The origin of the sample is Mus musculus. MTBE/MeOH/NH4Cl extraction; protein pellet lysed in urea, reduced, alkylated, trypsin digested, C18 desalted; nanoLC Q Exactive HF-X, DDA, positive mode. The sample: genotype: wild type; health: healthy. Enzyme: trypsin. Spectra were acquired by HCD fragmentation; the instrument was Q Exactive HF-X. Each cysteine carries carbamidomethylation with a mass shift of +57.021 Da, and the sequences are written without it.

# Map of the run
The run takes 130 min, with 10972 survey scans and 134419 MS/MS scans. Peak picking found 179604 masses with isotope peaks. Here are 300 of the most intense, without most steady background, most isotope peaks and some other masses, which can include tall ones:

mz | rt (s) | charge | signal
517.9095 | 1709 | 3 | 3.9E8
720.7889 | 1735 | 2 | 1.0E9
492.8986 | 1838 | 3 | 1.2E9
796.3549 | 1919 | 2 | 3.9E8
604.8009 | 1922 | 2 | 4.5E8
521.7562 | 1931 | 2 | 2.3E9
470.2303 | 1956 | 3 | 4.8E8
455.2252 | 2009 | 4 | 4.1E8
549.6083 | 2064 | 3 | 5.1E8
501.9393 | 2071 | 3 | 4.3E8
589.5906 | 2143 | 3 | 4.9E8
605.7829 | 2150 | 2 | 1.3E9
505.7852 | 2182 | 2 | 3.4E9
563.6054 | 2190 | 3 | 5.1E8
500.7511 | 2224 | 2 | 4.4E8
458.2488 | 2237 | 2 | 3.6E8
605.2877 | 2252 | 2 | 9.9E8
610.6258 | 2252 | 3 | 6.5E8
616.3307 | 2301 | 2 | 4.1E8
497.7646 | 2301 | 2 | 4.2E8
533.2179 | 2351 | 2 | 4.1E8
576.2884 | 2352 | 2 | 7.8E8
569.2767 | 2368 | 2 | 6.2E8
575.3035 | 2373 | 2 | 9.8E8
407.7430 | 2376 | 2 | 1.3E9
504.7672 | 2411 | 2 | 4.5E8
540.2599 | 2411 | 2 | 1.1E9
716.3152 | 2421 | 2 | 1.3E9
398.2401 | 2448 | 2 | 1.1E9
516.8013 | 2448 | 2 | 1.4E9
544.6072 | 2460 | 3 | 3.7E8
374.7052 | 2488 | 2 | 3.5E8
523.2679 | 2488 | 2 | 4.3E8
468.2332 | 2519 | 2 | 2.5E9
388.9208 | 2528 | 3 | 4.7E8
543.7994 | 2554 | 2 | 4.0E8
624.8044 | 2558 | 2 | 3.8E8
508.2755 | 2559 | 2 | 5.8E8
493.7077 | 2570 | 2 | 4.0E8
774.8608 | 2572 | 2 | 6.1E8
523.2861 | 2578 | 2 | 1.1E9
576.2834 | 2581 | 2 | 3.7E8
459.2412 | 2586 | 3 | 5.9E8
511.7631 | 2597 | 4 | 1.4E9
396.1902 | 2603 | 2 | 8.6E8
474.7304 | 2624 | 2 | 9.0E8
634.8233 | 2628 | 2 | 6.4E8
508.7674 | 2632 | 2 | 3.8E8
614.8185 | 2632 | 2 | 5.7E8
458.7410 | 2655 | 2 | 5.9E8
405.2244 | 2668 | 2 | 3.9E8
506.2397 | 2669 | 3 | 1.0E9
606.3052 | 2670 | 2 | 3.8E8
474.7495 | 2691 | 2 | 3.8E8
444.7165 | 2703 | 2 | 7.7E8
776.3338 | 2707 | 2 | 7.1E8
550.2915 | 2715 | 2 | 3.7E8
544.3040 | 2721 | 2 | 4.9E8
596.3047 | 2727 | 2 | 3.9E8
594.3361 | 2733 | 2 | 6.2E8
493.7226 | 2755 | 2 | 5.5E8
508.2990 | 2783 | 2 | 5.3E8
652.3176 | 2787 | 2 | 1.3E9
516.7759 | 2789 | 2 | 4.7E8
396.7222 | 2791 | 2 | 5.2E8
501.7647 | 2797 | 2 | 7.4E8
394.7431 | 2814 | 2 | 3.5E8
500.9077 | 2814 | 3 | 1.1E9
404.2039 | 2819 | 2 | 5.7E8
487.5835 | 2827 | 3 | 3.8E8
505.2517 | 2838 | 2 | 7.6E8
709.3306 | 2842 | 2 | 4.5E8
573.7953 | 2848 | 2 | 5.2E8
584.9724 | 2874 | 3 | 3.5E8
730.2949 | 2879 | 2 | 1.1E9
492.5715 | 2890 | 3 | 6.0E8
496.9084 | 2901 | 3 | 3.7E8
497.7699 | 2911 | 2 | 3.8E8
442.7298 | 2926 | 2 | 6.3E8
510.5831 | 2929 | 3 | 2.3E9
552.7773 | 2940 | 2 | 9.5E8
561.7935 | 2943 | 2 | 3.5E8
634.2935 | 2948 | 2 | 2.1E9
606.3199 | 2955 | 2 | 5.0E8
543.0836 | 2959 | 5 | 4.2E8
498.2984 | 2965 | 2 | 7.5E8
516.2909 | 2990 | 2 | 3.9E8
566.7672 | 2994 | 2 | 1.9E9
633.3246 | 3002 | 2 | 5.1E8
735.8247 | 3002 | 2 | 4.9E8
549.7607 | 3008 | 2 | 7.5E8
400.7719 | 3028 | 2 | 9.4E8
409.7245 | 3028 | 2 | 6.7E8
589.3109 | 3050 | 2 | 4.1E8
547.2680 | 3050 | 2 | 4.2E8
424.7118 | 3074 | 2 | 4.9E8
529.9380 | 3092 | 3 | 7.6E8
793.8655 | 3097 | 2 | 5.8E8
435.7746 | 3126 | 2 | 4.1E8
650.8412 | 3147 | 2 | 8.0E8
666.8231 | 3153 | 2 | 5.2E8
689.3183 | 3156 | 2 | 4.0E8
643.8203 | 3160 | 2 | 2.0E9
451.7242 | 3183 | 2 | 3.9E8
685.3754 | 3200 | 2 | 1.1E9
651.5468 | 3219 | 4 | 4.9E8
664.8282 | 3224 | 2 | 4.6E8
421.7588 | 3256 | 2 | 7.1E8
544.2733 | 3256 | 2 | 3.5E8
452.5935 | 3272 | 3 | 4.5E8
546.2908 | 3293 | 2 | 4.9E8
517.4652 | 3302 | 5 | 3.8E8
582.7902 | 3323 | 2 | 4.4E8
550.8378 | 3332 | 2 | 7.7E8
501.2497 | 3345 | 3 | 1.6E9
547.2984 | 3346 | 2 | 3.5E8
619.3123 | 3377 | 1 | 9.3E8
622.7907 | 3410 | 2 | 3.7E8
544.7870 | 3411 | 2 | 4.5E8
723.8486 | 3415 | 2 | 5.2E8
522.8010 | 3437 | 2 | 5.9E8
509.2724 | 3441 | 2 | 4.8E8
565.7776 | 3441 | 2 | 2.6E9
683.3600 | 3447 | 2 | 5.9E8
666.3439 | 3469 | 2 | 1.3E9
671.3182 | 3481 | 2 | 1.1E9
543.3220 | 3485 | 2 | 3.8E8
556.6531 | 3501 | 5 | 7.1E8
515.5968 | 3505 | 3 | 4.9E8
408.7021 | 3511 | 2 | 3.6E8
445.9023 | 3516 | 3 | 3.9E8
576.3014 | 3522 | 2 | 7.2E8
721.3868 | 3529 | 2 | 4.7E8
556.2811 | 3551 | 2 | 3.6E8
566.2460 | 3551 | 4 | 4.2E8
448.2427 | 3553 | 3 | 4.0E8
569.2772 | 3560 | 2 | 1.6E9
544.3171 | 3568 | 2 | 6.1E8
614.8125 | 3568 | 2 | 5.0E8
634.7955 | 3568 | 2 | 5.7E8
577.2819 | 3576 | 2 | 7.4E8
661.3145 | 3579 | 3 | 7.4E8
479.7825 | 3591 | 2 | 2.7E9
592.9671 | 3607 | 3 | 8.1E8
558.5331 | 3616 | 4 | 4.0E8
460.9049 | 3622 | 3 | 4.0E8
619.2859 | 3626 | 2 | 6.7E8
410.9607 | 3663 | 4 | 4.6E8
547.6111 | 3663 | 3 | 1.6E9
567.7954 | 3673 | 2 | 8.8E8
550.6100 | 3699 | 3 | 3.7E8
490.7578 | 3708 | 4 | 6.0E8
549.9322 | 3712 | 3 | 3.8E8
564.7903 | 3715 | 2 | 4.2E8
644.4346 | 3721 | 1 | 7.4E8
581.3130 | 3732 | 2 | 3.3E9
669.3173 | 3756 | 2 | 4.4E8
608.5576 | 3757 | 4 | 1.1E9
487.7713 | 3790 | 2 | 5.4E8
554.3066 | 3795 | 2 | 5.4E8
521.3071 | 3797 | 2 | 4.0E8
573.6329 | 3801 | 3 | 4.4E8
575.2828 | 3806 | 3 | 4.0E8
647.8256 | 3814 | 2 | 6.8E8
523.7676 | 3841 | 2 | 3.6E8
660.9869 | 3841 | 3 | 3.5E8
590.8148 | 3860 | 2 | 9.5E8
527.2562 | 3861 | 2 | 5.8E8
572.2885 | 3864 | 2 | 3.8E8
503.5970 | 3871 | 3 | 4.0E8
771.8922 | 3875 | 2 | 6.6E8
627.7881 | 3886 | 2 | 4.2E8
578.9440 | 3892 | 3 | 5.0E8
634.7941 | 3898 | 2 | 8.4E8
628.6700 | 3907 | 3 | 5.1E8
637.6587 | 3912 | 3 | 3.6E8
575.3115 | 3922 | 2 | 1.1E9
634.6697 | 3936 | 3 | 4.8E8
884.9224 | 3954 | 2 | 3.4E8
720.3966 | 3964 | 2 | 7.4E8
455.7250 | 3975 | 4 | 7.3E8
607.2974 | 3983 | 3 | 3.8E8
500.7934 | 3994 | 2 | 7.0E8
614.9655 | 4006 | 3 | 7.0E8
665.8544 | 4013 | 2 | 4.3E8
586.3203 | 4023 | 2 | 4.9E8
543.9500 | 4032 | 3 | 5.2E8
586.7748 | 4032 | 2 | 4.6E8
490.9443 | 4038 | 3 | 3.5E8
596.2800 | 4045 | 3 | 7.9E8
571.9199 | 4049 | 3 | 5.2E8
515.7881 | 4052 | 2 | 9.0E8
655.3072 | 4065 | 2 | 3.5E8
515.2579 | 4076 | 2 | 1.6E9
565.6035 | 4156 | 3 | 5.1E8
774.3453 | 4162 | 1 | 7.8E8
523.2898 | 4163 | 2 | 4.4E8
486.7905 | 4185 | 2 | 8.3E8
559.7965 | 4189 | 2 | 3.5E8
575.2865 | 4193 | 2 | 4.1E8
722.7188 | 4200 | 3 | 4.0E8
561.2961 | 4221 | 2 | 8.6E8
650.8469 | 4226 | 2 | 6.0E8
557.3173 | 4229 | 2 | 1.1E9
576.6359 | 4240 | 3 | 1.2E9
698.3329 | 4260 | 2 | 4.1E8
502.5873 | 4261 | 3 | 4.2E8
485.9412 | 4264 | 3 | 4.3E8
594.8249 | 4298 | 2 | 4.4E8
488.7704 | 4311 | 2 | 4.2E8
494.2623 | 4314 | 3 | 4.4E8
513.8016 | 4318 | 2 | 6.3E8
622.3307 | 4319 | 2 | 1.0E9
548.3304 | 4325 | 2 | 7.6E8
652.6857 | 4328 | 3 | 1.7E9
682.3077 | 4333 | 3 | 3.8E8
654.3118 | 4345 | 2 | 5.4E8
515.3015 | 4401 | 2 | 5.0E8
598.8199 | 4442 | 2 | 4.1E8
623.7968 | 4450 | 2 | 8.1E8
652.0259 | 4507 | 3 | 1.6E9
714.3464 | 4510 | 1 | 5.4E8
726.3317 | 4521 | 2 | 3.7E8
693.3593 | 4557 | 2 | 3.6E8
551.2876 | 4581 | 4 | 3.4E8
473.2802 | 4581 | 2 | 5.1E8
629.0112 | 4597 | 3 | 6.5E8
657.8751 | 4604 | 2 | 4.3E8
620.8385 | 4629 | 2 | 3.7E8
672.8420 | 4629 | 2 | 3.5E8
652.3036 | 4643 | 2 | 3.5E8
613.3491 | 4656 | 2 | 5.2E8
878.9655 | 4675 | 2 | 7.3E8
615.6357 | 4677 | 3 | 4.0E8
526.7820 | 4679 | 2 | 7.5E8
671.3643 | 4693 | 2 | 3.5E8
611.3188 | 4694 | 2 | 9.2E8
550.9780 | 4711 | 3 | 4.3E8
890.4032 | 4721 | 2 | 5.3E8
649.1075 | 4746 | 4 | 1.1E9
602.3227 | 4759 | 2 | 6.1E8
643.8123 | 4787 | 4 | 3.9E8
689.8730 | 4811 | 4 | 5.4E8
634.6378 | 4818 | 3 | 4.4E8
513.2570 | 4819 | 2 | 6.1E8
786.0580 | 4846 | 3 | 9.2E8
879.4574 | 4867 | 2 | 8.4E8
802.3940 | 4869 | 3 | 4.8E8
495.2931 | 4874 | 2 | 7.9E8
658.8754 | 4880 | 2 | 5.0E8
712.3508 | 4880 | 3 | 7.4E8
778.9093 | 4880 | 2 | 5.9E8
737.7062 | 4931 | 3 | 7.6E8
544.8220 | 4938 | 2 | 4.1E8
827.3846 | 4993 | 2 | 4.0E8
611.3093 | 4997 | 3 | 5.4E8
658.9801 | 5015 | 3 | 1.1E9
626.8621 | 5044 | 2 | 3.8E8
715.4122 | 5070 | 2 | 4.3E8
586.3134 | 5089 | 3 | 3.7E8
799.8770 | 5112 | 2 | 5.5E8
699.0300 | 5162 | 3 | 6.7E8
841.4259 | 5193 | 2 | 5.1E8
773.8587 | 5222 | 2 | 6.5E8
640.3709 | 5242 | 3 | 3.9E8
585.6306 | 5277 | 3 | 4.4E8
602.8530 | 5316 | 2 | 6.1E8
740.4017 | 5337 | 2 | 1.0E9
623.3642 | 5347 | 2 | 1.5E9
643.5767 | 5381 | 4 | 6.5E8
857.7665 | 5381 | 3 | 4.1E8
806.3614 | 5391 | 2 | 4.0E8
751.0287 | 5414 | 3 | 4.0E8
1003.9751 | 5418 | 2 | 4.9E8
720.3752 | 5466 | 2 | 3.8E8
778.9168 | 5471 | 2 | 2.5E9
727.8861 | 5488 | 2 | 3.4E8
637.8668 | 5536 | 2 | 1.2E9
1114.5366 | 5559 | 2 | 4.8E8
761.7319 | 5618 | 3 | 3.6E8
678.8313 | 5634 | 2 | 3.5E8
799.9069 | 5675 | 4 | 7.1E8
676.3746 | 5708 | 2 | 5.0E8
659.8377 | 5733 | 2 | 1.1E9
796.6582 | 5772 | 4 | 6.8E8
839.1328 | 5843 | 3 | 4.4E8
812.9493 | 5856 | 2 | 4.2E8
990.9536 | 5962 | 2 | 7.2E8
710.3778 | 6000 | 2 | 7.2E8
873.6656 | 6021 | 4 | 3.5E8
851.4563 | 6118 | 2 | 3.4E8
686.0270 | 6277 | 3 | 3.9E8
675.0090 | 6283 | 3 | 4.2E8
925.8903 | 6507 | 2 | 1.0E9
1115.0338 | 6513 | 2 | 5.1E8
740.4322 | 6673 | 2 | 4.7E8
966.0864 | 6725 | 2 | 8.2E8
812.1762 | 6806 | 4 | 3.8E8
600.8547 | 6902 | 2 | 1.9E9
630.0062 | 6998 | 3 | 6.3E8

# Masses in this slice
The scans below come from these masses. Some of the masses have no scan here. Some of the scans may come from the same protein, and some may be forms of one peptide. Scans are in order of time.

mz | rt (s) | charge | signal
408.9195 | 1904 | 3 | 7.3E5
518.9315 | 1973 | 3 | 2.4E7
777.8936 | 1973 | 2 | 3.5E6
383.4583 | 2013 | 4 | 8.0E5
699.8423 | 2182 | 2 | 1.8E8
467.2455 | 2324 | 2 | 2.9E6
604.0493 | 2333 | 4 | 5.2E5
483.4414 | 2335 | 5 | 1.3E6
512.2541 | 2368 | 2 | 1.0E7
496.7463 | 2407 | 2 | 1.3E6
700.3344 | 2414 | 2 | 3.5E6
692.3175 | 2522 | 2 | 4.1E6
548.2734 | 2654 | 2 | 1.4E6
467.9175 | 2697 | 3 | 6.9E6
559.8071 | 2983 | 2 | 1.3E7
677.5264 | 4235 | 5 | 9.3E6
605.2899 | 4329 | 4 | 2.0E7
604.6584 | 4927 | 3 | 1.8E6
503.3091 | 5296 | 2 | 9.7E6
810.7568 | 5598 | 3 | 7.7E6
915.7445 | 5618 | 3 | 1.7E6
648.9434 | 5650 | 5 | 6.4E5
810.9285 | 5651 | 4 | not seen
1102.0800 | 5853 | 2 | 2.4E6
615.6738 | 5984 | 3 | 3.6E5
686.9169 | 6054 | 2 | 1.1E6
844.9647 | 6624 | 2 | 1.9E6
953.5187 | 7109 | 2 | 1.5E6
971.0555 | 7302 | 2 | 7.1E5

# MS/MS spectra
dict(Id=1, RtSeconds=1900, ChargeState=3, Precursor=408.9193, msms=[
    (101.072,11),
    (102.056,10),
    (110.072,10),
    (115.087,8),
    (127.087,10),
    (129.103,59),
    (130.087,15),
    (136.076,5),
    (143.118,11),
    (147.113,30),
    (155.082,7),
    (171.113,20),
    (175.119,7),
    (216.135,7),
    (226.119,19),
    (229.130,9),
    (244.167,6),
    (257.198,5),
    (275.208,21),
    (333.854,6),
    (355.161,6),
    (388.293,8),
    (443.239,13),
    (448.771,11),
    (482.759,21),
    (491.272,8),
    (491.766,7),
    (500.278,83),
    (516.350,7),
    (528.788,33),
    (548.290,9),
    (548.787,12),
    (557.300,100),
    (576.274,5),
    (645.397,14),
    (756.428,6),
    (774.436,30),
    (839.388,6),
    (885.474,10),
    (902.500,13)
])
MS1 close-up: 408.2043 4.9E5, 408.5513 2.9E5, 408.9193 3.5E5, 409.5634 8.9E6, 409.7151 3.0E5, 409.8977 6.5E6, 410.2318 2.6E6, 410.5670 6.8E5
Assignments:
175.119  y1
448.771  y8²⁺
216.135  b2
101.072  imm(Q)
Sequences that fit:
* SKIPVKAPTQR: medium

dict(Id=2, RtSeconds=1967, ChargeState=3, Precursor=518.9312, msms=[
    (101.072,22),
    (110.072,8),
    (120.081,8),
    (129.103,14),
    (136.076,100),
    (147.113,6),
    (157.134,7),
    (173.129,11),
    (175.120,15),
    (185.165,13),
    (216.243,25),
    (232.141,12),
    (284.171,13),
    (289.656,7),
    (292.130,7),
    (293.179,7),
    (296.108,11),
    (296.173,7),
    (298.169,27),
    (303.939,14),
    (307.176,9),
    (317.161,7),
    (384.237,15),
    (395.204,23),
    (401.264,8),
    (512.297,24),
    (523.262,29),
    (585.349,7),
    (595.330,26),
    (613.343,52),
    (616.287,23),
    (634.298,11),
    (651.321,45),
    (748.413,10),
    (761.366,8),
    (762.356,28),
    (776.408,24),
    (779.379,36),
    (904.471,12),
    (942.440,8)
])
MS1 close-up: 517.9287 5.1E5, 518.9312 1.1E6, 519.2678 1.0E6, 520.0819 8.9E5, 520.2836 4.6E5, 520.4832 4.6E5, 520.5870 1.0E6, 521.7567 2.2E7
Assignments:
175.120  y1
232.141  y2
395.204  y3
523.262  y4
651.321  y5
779.379  y6
942.440  y7
384.237  b3
512.297  b4
613.343  b5
307.176  b5²⁺
776.408  b6
904.471  b7
634.298  y5-NH3
762.356  y6-NH3
595.330  b5-H2O
298.169  b5-H2O²⁺
585.349  a5
748.413  a6
292.130  int(YQ)
101.072  imm(Q)
136.076  imm(Y)
Sequences that fit:
* RINQTYQQQYGR: high

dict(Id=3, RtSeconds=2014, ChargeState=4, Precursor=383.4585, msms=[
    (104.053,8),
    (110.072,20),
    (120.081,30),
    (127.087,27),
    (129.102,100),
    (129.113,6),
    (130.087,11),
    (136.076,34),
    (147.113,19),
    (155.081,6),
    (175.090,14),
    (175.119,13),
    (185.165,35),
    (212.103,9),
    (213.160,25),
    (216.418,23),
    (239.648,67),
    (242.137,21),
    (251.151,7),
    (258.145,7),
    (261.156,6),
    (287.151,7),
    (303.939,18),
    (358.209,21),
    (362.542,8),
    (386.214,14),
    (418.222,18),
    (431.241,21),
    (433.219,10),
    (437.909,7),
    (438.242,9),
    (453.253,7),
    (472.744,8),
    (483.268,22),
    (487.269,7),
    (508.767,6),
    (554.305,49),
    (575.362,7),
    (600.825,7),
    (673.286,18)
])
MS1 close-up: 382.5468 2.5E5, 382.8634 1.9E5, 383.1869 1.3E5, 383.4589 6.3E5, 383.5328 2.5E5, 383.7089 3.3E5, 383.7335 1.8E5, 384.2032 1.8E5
Assignments:
147.113  y1
261.156  y2
358.209  y3
362.542  y9³⁺
600.825  y10²⁺
487.269  y12³⁺
129.102  y1-H2O
130.087  y1-NH3
175.090  a2
104.053  imm(M)
110.072  imm(H)
136.076  imm(Y)
Sequences that fit:
* AMKDIHYSVKPNK: high

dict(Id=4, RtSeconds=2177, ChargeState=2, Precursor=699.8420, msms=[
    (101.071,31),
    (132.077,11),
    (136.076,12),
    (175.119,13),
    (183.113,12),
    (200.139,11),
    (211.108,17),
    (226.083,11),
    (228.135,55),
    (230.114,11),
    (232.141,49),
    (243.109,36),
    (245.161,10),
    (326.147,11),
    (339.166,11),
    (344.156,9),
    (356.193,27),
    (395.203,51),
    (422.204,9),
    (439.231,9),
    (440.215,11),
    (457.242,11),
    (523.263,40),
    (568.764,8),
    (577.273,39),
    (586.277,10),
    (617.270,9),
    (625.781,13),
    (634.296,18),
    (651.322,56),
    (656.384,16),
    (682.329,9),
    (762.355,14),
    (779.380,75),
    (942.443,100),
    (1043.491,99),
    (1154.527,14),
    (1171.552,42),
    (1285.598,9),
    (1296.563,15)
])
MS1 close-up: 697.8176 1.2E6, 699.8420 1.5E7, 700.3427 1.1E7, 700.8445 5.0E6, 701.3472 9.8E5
Relative to scan 2, the neutral mass is about 156.10 Da lighter. Shared peaks include scan 2's y1, y2, y3, y4, y5, y6 and y7. Shifted by that mass: scan 2's b3 to 228.135 (b2 here), b4 to 356.193 (b3 here), b5 to 457.242 (b4 here).
Assignments:
175.119  y1
232.141  y2
395.203  y3
523.263  y4
651.322  y5
779.380  y6
942.443  y7
1043.491  y8
1171.552  y9
586.277  y9²⁺
1285.598  y10
228.135  b2
356.193  b3
457.242  b4
634.296  y5-NH3
762.355  y6-NH3
1154.527  y9-NH3
577.273  y9-H2O²⁺
211.108  b2-NH3
339.166  b3-NH3
439.231  b4-H2O
440.215  b4-NH3
200.139  a2
230.114  int(QT)
243.109  int(NQ)
326.147  int(NQT-H2O)
344.156  int(NQT)
101.071  imm(Q)
136.076  imm(Y)
Sequences that fit:
* INQTYQQQYGR: high

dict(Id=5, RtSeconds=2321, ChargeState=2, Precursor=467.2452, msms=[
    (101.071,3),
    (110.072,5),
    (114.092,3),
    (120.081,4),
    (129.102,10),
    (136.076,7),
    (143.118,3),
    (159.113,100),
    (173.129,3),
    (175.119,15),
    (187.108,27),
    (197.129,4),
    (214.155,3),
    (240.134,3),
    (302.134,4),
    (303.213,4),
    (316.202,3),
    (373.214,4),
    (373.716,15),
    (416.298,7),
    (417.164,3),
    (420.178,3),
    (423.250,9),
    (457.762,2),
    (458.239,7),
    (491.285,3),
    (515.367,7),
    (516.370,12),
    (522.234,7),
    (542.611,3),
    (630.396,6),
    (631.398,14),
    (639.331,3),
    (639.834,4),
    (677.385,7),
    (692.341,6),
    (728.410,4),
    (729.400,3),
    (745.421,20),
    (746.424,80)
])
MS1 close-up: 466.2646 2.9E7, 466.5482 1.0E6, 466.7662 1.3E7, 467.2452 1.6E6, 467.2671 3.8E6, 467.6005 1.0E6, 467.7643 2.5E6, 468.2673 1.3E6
Assignments:
522.234  y4
692.341  y6
129.102  y1-H2O
101.071  a1
214.155  a2
458.239  prec-H2O²⁺
Sequences that fit:
* QLGLSCQK: fairly high

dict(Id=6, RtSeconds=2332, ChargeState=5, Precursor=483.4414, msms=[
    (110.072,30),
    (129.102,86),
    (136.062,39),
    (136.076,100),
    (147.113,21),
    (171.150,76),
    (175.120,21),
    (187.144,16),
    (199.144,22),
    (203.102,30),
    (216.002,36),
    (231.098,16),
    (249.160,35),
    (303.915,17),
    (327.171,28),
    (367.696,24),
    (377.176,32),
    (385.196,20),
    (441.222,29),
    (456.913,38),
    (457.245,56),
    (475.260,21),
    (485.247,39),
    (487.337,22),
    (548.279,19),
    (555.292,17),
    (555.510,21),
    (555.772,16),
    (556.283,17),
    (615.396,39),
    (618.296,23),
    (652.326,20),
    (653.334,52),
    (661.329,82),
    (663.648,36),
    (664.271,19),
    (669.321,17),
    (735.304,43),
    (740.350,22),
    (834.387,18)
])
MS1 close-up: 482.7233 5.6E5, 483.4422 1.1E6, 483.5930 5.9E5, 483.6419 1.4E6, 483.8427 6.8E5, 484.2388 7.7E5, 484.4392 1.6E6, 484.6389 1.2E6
Assignments:
147.113  y1
485.247  y5
556.283  y6
653.334  y7
327.171  y7²⁺
661.329  y13²⁺
441.222  y13³⁺
548.279  b4
129.102  y1-H2O
652.326  y13-H2O²⁺
249.160  a2
669.321  int(PEKAEN)
110.072  imm(H)
136.076  imm(Y)
Sequences that fit:
* LYDRDVASATPEKAENPAGHGSK: fairly high

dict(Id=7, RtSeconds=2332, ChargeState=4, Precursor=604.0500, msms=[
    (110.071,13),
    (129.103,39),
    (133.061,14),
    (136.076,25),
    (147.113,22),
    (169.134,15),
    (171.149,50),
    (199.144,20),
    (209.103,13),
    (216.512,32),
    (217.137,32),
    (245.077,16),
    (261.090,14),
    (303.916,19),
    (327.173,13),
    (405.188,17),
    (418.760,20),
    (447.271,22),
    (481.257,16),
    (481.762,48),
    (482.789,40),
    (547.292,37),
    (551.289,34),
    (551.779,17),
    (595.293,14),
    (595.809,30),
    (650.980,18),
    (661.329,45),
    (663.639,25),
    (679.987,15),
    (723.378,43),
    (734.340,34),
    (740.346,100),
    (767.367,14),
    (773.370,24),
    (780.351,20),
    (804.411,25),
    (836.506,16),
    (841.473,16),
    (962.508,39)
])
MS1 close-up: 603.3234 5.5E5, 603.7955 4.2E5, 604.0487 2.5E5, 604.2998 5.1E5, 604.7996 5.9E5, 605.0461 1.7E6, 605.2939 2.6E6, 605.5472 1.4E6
The same neutral mass as scan 6, in a different charge state and at about the same time. The peaks in common include scan 6's y1, y7²⁺ and y13²⁺.
Assignments:
147.113  y1
327.173  y7²⁺
661.329  y13²⁺
595.293  b11²⁺
129.103  y1-H2O
110.071  imm(H)
136.076  imm(Y)
Sequences that fit:
* LYDRDVASATPEKAENPAGHGSK: low

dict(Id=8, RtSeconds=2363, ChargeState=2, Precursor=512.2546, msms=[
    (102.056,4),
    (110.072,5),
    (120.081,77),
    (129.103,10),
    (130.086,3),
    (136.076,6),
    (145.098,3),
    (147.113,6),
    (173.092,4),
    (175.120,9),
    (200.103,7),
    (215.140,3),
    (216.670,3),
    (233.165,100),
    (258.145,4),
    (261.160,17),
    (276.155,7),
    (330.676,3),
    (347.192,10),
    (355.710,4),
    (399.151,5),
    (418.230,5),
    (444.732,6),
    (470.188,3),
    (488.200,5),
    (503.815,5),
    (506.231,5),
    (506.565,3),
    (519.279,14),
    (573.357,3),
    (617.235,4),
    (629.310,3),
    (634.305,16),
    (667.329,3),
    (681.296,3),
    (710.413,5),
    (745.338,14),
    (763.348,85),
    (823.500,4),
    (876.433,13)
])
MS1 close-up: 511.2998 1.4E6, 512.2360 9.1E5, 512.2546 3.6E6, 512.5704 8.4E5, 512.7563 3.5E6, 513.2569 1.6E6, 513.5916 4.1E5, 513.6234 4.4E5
Assignments:
147.113  y1
276.155  y2
347.192  y3
418.230  y4
519.279  y5
634.305  y6
763.348  y7
876.433  y8
261.160  b2
129.103  y1-H2O
130.086  y1-NH3
258.145  y2-H2O
745.338  y7-H2O
233.165  a2
145.098  int(TA-CO)
173.092  int(TA)
102.056  imm(E)
120.081  imm(F)
Sequences that fit:
* FIEDTAAEK: high

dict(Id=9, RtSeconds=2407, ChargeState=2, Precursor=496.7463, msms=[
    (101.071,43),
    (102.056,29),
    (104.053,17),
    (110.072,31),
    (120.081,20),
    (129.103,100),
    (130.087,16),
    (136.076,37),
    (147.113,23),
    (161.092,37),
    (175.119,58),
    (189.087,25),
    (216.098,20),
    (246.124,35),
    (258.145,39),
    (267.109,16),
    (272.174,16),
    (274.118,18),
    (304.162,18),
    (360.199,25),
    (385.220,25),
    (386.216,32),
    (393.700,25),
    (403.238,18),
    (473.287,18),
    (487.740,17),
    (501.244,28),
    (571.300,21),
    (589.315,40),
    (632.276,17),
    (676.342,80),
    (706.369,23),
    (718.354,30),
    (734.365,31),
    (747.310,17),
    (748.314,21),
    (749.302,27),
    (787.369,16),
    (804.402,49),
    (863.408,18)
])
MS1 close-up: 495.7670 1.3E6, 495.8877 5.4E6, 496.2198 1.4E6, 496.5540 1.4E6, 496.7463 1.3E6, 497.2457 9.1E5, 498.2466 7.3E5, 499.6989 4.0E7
Assignments:
175.119  y1
304.162  y2
589.315  y4
676.342  y5
804.402  y6
189.087  b2
385.220  y3-H2O
571.300  y4-H2O
787.369  y6-NH3
393.700  y6-H2O²⁺
161.092  a2
487.740  prec-H2O²⁺
501.244  int(QSWV)
101.071  imm(Q)
102.056  imm(E)
Sequences that fit:
* TSQSWVER: high

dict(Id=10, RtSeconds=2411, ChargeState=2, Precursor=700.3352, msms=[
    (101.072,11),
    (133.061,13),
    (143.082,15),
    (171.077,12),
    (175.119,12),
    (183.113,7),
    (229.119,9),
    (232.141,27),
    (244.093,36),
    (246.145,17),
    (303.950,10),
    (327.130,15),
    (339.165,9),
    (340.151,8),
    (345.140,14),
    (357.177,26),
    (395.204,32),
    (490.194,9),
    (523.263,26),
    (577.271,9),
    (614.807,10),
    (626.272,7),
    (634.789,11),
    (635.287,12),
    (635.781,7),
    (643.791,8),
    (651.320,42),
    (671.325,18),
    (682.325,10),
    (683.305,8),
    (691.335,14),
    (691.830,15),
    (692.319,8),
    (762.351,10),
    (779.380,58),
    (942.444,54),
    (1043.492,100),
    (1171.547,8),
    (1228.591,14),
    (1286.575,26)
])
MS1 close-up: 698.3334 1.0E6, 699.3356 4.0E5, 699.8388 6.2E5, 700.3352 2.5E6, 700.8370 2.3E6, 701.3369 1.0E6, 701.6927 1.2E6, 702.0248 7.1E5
Relative to scan 4, the neutral mass is about 0.99 Da heavier. Shared peaks include scan 4's y2, y3, y4, y5, y6, y7, y8 and y9. Shifted by that mass: that scan's b2 to 229.119, b3 to 357.177, y10 to 1286.575.
Assignments:
175.119  y1
232.141  y2
395.204  y3
523.263  y4
651.320  y5
779.380  y6
942.444  y7
1043.492  y8
1171.547  y9
1286.575  y10
643.791  y10²⁺
229.119  b2
357.177  b3
762.351  y6-NH3
577.271  y9-H2O²⁺
634.789  y10-H2O²⁺
339.165  b3-H2O
340.151  b3-NH3
691.335  prec-H2O²⁺
244.093  int(N[Deamidated]Q)
327.130  int(N[Deamidated]QT-H2O)
345.140  int(N[Deamidated]QT)
101.072  imm(Q)
635.287  y10-H2O²⁺+i
Sequences that fit:
* IN[Deamidated]QTYQQQYGR: high

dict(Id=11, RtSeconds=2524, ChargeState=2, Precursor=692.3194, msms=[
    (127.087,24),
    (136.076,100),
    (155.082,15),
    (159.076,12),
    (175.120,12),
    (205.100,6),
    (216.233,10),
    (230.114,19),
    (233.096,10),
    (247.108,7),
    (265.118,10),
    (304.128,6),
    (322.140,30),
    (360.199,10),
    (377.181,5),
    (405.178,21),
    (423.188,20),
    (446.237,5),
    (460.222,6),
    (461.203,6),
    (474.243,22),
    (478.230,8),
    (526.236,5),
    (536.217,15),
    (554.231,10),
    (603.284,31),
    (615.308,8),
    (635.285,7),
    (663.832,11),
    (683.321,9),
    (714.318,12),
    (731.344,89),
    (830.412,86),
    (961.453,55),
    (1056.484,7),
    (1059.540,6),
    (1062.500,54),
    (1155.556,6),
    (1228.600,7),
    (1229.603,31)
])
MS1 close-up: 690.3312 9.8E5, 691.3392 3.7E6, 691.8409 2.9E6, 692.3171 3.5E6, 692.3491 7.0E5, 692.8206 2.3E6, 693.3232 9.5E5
Assignments:
175.120  y1
360.199  y3
474.243  y4
603.284  y5
731.344  y6
830.412  y7
961.453  y8
1062.500  y9
159.076  b2
322.140  b3
423.188  b4
554.231  b5
714.318  y6-NH3
304.128  b3-H2O
405.178  b4-H2O
536.217  b5-H2O
635.285  b6-H2O
526.236  a5
683.321  prec-H2O²⁺
205.100  int(TM-CO)
233.096  int(TM)
247.108  int(YT-H2O)
265.118  int(YT)
460.222  int(TMVQ)
136.076  imm(Y)
Sequences that fit:
* TGYTMVQENGQR: high

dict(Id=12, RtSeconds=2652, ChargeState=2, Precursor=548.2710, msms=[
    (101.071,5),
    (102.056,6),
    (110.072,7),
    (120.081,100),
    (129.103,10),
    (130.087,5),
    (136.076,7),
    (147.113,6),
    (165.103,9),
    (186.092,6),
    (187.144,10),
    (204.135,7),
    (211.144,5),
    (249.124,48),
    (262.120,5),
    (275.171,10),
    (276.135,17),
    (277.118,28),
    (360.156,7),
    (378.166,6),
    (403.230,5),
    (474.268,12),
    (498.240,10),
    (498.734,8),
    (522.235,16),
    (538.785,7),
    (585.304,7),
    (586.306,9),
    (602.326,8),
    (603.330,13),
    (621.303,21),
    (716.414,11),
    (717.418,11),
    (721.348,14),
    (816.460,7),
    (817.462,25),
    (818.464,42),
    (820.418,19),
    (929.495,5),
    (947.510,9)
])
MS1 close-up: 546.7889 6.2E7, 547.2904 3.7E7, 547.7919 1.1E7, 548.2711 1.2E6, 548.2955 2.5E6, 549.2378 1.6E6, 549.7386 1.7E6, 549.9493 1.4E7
Assignments:
721.348  y7
820.418  y8
276.135  b2
586.306  b6-H2O
101.071  imm(Q)
102.056  imm(E)
120.081  imm(F)
Sequences that fit:
* FQVSAATESR: low
Probably mixed in: FETLQAQAGK, 2+, precursor 546.79. Ions: y1 147.113, y2 204.135, y3 275.171, b2 277.118, b3 378.166, y4 403.230, y5 474.268, y6 602.326, y8 816.460

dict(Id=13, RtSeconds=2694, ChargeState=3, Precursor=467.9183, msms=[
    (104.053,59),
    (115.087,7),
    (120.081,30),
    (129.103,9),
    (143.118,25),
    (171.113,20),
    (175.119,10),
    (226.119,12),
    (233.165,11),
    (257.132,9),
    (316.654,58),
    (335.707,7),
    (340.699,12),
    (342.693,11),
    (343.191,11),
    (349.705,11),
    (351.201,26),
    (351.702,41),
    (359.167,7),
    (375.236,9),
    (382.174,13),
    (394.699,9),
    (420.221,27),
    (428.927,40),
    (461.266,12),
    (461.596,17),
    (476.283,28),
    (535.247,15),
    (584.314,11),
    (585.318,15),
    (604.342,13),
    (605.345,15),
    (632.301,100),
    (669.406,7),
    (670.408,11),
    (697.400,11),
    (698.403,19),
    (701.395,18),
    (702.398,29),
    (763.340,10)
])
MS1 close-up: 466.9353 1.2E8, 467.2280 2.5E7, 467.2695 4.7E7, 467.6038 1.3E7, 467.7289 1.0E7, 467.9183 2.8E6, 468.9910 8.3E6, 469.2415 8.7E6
Assignments:
129.103  y1-H2O
233.165  a2
120.081  imm(F)
Sequences that fit:
* FIEDTAAEKLHK: low
Probably mixed in: DSRPKLPQTLSR, 3+, precursor 466.60. Ions: y1 175.119, b3 359.167, y3 375.236, y4 476.283, b5 584.314, y5 604.342, b6 697.400, y6 701.395

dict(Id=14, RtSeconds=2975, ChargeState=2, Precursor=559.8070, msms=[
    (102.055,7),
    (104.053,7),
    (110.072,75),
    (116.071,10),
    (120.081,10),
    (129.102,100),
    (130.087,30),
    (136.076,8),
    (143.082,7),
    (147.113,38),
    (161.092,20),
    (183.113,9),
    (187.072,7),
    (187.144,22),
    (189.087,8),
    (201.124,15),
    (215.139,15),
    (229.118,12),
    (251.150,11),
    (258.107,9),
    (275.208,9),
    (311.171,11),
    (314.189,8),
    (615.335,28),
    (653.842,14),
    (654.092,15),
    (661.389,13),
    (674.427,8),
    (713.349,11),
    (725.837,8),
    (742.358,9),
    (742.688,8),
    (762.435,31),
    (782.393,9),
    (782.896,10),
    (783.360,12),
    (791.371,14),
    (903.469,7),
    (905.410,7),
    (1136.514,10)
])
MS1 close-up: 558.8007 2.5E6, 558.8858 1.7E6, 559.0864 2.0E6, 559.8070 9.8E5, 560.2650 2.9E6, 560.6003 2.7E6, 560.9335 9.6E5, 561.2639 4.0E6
Assignments:
147.113  y1
661.389  y6
762.435  y7
187.072  b2
258.107  b3
129.102  y1-H2O
130.087  y1-NH3
102.055  a1
Sequences that fit:
* EGAVTSVNLTK: high

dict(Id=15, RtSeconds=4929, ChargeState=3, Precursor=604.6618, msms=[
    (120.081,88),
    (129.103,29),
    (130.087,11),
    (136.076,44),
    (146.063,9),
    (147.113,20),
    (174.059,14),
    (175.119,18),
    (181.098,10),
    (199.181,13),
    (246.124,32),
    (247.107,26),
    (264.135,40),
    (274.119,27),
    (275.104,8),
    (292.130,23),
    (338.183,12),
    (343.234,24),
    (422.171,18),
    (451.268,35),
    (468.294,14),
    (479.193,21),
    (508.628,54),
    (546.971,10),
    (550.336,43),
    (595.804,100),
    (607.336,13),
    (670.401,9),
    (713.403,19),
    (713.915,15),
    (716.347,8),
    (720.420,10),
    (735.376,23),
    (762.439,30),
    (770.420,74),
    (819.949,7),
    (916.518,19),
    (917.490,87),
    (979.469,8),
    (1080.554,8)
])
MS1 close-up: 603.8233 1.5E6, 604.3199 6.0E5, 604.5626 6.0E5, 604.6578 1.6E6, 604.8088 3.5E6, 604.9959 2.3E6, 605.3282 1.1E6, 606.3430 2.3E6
Assignments:
147.113  y1
343.234  y3
716.347  y6
607.336  b5
720.420  b6
735.376  b12²⁺
129.103  y1-H2O
130.087  y1-NH3
120.081  imm(F)
Sequences that fit:
* RGFVFITFKEEDPVK: fairly high

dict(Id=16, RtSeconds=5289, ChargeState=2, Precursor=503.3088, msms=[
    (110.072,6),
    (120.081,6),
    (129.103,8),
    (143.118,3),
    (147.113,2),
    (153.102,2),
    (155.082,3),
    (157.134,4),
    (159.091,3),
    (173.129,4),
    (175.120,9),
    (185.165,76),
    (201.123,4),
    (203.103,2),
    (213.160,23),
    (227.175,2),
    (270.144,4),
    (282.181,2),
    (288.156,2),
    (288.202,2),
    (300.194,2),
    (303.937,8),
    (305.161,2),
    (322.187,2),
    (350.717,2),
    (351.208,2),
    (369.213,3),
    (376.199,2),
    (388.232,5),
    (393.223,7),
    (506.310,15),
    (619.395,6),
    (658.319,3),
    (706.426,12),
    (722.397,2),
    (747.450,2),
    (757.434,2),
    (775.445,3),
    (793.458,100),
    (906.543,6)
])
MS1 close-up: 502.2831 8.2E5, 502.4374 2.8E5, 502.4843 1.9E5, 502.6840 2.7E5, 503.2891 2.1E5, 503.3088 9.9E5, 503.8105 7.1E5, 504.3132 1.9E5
Assignments:
175.120  y1
322.187  y2
393.223  y3
506.310  y4
619.395  y5
706.426  y6
793.458  y7
906.543  y8
213.160  b2
300.194  b3
305.161  y2-NH3
376.199  y3-NH3
775.445  y7-H2O
282.181  b3-H2O
369.213  b4-H2O
185.165  a2
173.129  int(IS-CO)
201.123  int(IS)
227.175  int(IL)
270.144  int(ISS-H2O)
288.156  int(ISS)
120.081  imm(F)
Sequences that fit:
* VISSILAFR: high

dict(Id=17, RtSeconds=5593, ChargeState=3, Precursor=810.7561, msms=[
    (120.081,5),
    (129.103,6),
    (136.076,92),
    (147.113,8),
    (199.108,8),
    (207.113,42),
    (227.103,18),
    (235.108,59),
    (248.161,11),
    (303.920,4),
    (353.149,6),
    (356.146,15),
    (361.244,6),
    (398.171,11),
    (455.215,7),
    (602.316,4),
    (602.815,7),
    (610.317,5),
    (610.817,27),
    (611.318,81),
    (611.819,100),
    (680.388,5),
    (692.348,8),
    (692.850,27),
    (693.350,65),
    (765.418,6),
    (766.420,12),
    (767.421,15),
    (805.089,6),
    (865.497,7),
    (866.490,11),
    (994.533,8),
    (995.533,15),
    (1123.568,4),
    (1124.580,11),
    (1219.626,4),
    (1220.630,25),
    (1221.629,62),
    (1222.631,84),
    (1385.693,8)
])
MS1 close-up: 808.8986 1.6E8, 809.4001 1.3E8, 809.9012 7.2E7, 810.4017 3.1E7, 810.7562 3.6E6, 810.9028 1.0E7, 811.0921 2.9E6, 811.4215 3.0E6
Assignments:
147.113  y1
129.103  y1-H2O
805.089  prec-NH3³⁺
120.081  imm(F)
Sequences that fit:
* SGVEKDLDEVLQTHSVFVNVSK: low

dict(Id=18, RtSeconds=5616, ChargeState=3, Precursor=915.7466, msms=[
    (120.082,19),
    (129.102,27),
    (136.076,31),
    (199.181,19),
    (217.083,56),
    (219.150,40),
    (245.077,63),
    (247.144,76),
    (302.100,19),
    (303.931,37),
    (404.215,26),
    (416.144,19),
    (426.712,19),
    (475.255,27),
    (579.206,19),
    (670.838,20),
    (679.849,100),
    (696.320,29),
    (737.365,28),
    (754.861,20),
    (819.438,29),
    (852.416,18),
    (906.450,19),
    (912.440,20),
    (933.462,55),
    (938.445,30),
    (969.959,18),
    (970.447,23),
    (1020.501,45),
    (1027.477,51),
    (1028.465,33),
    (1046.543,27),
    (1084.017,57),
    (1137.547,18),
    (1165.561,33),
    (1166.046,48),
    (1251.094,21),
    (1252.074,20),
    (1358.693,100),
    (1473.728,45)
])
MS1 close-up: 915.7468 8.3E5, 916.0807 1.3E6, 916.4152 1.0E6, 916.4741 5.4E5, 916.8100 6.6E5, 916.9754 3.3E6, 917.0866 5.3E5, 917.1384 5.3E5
Assignments:
404.215  y4
696.320  y6
938.445  y8
1137.547  y10
754.861  y13²⁺
912.440  y16²⁺
969.959  y17²⁺
1027.477  y18²⁺
1084.017  y19²⁺
1165.561  y20²⁺
1251.094  y22²⁺
245.077  b2
302.100  b3
416.144  b4
579.206  b5
129.102  y1-H2O
217.083  a2
136.076  imm(Y)
Sequences that fit:
* DEGNYLDDALMKQDAQELYEAGEK: high

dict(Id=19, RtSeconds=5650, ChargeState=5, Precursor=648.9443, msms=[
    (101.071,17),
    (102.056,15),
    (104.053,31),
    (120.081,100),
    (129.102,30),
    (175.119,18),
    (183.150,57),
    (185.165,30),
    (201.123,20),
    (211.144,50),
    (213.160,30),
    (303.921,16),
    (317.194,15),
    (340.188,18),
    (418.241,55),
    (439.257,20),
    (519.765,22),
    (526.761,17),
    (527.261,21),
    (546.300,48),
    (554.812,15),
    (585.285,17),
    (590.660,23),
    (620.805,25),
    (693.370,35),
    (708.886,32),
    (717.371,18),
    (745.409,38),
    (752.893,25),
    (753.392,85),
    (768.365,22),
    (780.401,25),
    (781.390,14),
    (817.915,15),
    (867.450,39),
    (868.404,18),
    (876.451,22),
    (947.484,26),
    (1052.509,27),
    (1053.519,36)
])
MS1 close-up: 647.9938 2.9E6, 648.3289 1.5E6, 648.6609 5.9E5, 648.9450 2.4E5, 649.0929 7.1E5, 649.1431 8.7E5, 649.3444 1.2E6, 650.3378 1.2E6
Assignments:
175.119  y1
317.194  y3
418.241  y4
546.300  y5
693.370  y6
780.401  y7
519.765  b9²⁺
585.285  b10²⁺
620.805  b11²⁺
876.451  y8-NH3
101.071  imm(Q)
102.056  imm(E)
104.053  imm(M)
120.081  imm(F)
Sequences that fit:
* KHLVESTNEMAPLKVWQLQDLSFQTAAR: fairly high

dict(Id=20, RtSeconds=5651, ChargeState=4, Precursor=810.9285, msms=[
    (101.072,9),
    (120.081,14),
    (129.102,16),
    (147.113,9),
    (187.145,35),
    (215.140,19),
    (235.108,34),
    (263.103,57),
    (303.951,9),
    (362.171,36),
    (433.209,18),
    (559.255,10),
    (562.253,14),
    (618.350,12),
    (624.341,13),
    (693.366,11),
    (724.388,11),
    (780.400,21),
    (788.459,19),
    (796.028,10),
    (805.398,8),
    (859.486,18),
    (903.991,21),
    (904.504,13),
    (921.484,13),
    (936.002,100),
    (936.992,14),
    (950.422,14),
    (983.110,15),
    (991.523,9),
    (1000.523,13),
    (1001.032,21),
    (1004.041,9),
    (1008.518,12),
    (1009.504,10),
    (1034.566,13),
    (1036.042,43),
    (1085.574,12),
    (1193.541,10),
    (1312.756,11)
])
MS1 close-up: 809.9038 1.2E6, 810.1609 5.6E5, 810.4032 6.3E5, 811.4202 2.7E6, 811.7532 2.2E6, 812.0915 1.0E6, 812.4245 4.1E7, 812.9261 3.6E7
Assignments:
693.366  y6
780.400  y7
1008.518  y9
1001.032  y17²⁺
101.072  imm(Q)
120.081  imm(F)
Sequences that fit:
* KHLVESTNEMAPLKVWQLQDLSFQTAAR: low

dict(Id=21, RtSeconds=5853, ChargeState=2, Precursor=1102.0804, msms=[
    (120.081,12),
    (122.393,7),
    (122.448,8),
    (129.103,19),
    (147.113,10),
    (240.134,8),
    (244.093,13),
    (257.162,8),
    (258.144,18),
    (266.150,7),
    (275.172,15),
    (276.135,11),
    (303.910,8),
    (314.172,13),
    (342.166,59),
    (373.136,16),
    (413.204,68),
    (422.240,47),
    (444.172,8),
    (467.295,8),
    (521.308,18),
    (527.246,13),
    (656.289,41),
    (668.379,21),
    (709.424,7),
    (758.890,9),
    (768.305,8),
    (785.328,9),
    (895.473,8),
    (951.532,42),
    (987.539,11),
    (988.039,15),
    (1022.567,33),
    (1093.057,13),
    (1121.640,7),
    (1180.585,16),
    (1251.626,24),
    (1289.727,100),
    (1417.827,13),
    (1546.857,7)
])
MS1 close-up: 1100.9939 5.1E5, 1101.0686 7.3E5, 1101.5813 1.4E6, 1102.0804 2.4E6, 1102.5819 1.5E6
Assignments: no ion series assigned
Sequences that fit: none found

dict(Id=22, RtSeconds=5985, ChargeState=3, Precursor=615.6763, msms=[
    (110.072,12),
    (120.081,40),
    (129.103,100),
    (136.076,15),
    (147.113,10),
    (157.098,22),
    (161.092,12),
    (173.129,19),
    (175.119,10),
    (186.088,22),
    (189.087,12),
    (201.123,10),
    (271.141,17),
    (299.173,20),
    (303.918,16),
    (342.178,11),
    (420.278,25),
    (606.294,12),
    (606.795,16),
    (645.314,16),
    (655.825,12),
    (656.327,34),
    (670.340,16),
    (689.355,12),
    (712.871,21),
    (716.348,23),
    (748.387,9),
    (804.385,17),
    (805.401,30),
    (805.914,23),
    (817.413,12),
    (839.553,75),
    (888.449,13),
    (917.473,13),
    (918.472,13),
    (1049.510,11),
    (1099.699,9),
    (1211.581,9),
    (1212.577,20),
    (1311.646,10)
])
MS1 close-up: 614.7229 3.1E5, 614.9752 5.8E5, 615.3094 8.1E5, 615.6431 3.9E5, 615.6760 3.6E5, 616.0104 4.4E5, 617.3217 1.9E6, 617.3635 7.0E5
Assignments:
175.119  y1
839.553  y7
420.278  y7²⁺
1099.699  y9
189.087  b2
161.092  a2
120.081  imm(F)
Sequences that fit:
* TSEAEDIFIPVLNIKR: fairly high

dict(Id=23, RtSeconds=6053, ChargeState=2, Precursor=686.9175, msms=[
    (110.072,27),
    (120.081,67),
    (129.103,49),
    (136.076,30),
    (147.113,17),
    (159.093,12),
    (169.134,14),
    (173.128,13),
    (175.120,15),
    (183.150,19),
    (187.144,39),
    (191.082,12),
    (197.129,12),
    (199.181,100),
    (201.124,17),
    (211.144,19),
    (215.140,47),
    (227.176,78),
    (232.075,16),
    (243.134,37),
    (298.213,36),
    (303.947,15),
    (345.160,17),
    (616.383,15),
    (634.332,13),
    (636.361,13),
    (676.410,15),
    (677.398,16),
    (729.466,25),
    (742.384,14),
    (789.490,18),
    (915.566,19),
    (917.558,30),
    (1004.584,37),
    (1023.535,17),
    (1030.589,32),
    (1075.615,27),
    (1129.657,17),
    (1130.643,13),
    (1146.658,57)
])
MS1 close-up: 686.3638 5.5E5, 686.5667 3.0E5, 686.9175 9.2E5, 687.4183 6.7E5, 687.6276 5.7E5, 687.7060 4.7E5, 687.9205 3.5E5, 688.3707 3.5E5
Assignments:
147.113  y1
676.410  y6
789.490  y7
917.558  y9
1004.584  y10
1075.615  y11
1146.658  y12
227.176  b2
298.213  b3
129.103  y1-H2O
199.181  a2
Sequences that fit:
* ILAASGALSLVVMK: high

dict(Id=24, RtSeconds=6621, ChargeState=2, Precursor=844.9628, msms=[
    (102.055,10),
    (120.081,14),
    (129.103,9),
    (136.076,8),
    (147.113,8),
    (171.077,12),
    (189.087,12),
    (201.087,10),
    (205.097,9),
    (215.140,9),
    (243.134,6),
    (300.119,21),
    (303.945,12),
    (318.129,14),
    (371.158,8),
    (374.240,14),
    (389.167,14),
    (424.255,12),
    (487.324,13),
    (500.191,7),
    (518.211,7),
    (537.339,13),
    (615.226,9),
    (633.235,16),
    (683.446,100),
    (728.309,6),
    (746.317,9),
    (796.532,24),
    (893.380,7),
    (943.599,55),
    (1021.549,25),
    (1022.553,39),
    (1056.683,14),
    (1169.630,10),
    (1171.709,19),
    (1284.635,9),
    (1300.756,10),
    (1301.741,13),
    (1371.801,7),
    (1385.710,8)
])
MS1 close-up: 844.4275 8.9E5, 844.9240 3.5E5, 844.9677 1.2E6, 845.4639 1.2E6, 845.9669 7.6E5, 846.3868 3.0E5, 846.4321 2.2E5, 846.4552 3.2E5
Relative to scan 22, this peptide measures about 156.10 Da lighter. Recurring here: that scan's b2. Shifted by that mass: scan 22's y7 to 683.446 (y6 here), y9 to 943.599 (y8 here).
Assignments:
147.113  y1
374.240  y3
487.324  y4
683.446  y6
796.532  y7
943.599  y8
1056.683  y9
1171.709  y10
1300.756  y11
1371.801  y12
189.087  b2
318.129  b3
389.167  b4
518.211  b5
633.235  b6
746.317  b7
129.103  y1-H2O
171.077  b2-H2O
300.119  b3-H2O
371.158  b4-H2O
615.226  b6-H2O
728.309  b7-H2O
201.087  int(EA)
424.255  int(PVLN)
537.339  int(PVLNI)
102.055  imm(E)
120.081  imm(F)
Sequences that fit:
* TSEAEDIFIPVLNIK: high

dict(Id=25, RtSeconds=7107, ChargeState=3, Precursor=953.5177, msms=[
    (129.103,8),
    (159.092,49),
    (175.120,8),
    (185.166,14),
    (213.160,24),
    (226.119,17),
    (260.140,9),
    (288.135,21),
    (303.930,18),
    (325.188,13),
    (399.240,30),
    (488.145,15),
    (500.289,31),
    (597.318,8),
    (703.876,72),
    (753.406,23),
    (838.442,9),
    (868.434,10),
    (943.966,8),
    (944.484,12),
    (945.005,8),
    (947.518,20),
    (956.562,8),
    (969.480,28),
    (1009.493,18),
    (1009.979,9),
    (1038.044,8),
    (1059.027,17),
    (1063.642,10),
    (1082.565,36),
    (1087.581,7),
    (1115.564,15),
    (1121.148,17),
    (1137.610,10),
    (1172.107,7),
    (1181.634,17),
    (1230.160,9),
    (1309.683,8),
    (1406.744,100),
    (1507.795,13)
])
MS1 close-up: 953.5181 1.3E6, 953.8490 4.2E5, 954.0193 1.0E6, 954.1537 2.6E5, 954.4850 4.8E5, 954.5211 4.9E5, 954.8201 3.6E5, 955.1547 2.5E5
Assignments:
956.562  y17²⁺
1063.642  y19²⁺
1121.148  y20²⁺
129.103  y1-H2O
488.145  b4-NH3
947.518  prec-H2O³⁺
Sequences that fit:
* QTCDLDTLESLLLTAADRPKPLLFK: low

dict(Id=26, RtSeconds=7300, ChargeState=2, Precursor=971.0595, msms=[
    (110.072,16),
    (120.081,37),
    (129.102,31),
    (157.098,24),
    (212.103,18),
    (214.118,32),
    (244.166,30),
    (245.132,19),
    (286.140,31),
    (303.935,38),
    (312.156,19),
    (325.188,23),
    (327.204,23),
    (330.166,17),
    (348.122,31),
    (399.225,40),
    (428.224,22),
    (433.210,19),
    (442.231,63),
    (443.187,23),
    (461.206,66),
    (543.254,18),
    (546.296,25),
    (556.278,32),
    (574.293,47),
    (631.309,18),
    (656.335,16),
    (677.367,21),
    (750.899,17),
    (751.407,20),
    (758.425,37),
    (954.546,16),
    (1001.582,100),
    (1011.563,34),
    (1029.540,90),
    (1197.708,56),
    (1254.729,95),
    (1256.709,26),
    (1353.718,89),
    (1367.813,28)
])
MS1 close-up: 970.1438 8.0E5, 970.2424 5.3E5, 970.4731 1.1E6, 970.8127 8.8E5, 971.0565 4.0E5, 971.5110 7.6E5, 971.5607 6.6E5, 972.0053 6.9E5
Assignments:
244.166  y2
1001.582  y9
1197.708  y11
1254.729  y12
1367.813  y13
330.166  b3
461.206  b4
574.293  b5
129.102  y1-H2O
312.156  b3-H2O
556.278  b5-H2O
433.210  a4
546.296  a5
348.122  int(SEM)
120.081  imm(F)
Sequences that fit:
* ISEMLLGPVPPGFVFLPK: fairly high

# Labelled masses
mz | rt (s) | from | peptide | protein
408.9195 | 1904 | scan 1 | SKIPVKAPTQR (uncertain) | Ank2, if the peptide is right
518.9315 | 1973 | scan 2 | RINQTYQQQYGR | Anxa4
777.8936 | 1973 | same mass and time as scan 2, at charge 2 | RINQTYQQQYGR | Anxa4
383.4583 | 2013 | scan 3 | AMKDIHYSVKPNK | Sbds
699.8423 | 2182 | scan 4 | INQTYQQQYGR | Anxa4
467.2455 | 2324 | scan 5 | QLGLSCQK | Acy1
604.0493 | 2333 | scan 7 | LYDRDVASATPEKAENPAGHGSK (uncertain) | Poldip2, if the peptide is right
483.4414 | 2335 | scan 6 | LYDRDVASATPEKAENPAGHGSK | Poldip2
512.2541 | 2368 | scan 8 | FIEDTAAEK | Acy1
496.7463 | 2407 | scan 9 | TSQSWVER | Ranbp3
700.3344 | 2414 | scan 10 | IN[Deamidated]QTYQQQYGR | Anxa4
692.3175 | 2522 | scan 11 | TGYTMVQENGQR | Rbm47
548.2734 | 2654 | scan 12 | FQVSAATESR (uncertain) | Ank2, if the peptide is right
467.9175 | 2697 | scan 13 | FIEDTAAEKLHK (uncertain) | Acy1, if the peptide is right
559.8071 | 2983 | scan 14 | EGAVTSVNLTK | Acy1
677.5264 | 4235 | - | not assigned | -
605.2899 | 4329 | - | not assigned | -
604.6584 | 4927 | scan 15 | RGFVFITFKEEDPVK | Hnrnpab
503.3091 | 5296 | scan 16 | VISSILAFR | Acy1
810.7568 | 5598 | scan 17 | SGVEKDLDEVLQTHSVFVNVSK (uncertain) | Sbds, if the peptide is right
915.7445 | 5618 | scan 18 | DEGNYLDDALMKQDAQELYEAGEK | Anxa4
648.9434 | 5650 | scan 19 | KHLVESTNEMAPLKVWQLQDLSFQTAAR | Uggt1
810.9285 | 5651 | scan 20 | KHLVESTNEMAPLKVWQLQDLSFQTAAR (uncertain) | Uggt1, if the peptide is right
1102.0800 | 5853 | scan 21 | not assigned | -
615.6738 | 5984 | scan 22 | TSEAEDIFIPVLNIKR | Prune1
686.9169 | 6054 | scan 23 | ILAASGALSLVVMK | Uggt1
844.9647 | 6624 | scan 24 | TSEAEDIFIPVLNIK | Prune1
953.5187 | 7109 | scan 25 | QTCDLDTLESLLLTAADRPKPLLFK (uncertain) | Uggt1, if the peptide is right
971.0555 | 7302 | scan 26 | ISEMLLGPVPPGFVFLPK | Dus3l

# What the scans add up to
- Scans 2, 4, 10 and 18: 3 peptides of Annexin A4 (Anxa4, P97429). These scans cover residues 123-134 and 161-184 of its 319 residues.
- Scans 5, 8, 14 and 16: 4 peptides of Aminoacylase-1 (Acy1, Q99JW2). These scans cover residues 44-51, 210-218, 222-230 and 245-255 of its 408 residues. Scan 13 may belong here too.
- Scans 19 and 23: 2 peptides of UDP-glucose:glycoprotein glucosyltransferase 1 (Uggt1, Q6P5E4). These scans cover residues 306-347 of its 1551 residues. Scans 20 and 25 may belong here too.
- Scans 22 and 24: 2 peptides of Exopolyphosphatase PRUNE1 (Prune1, Q8BIW1). These scans cover residues 45-60 of its 454 residues.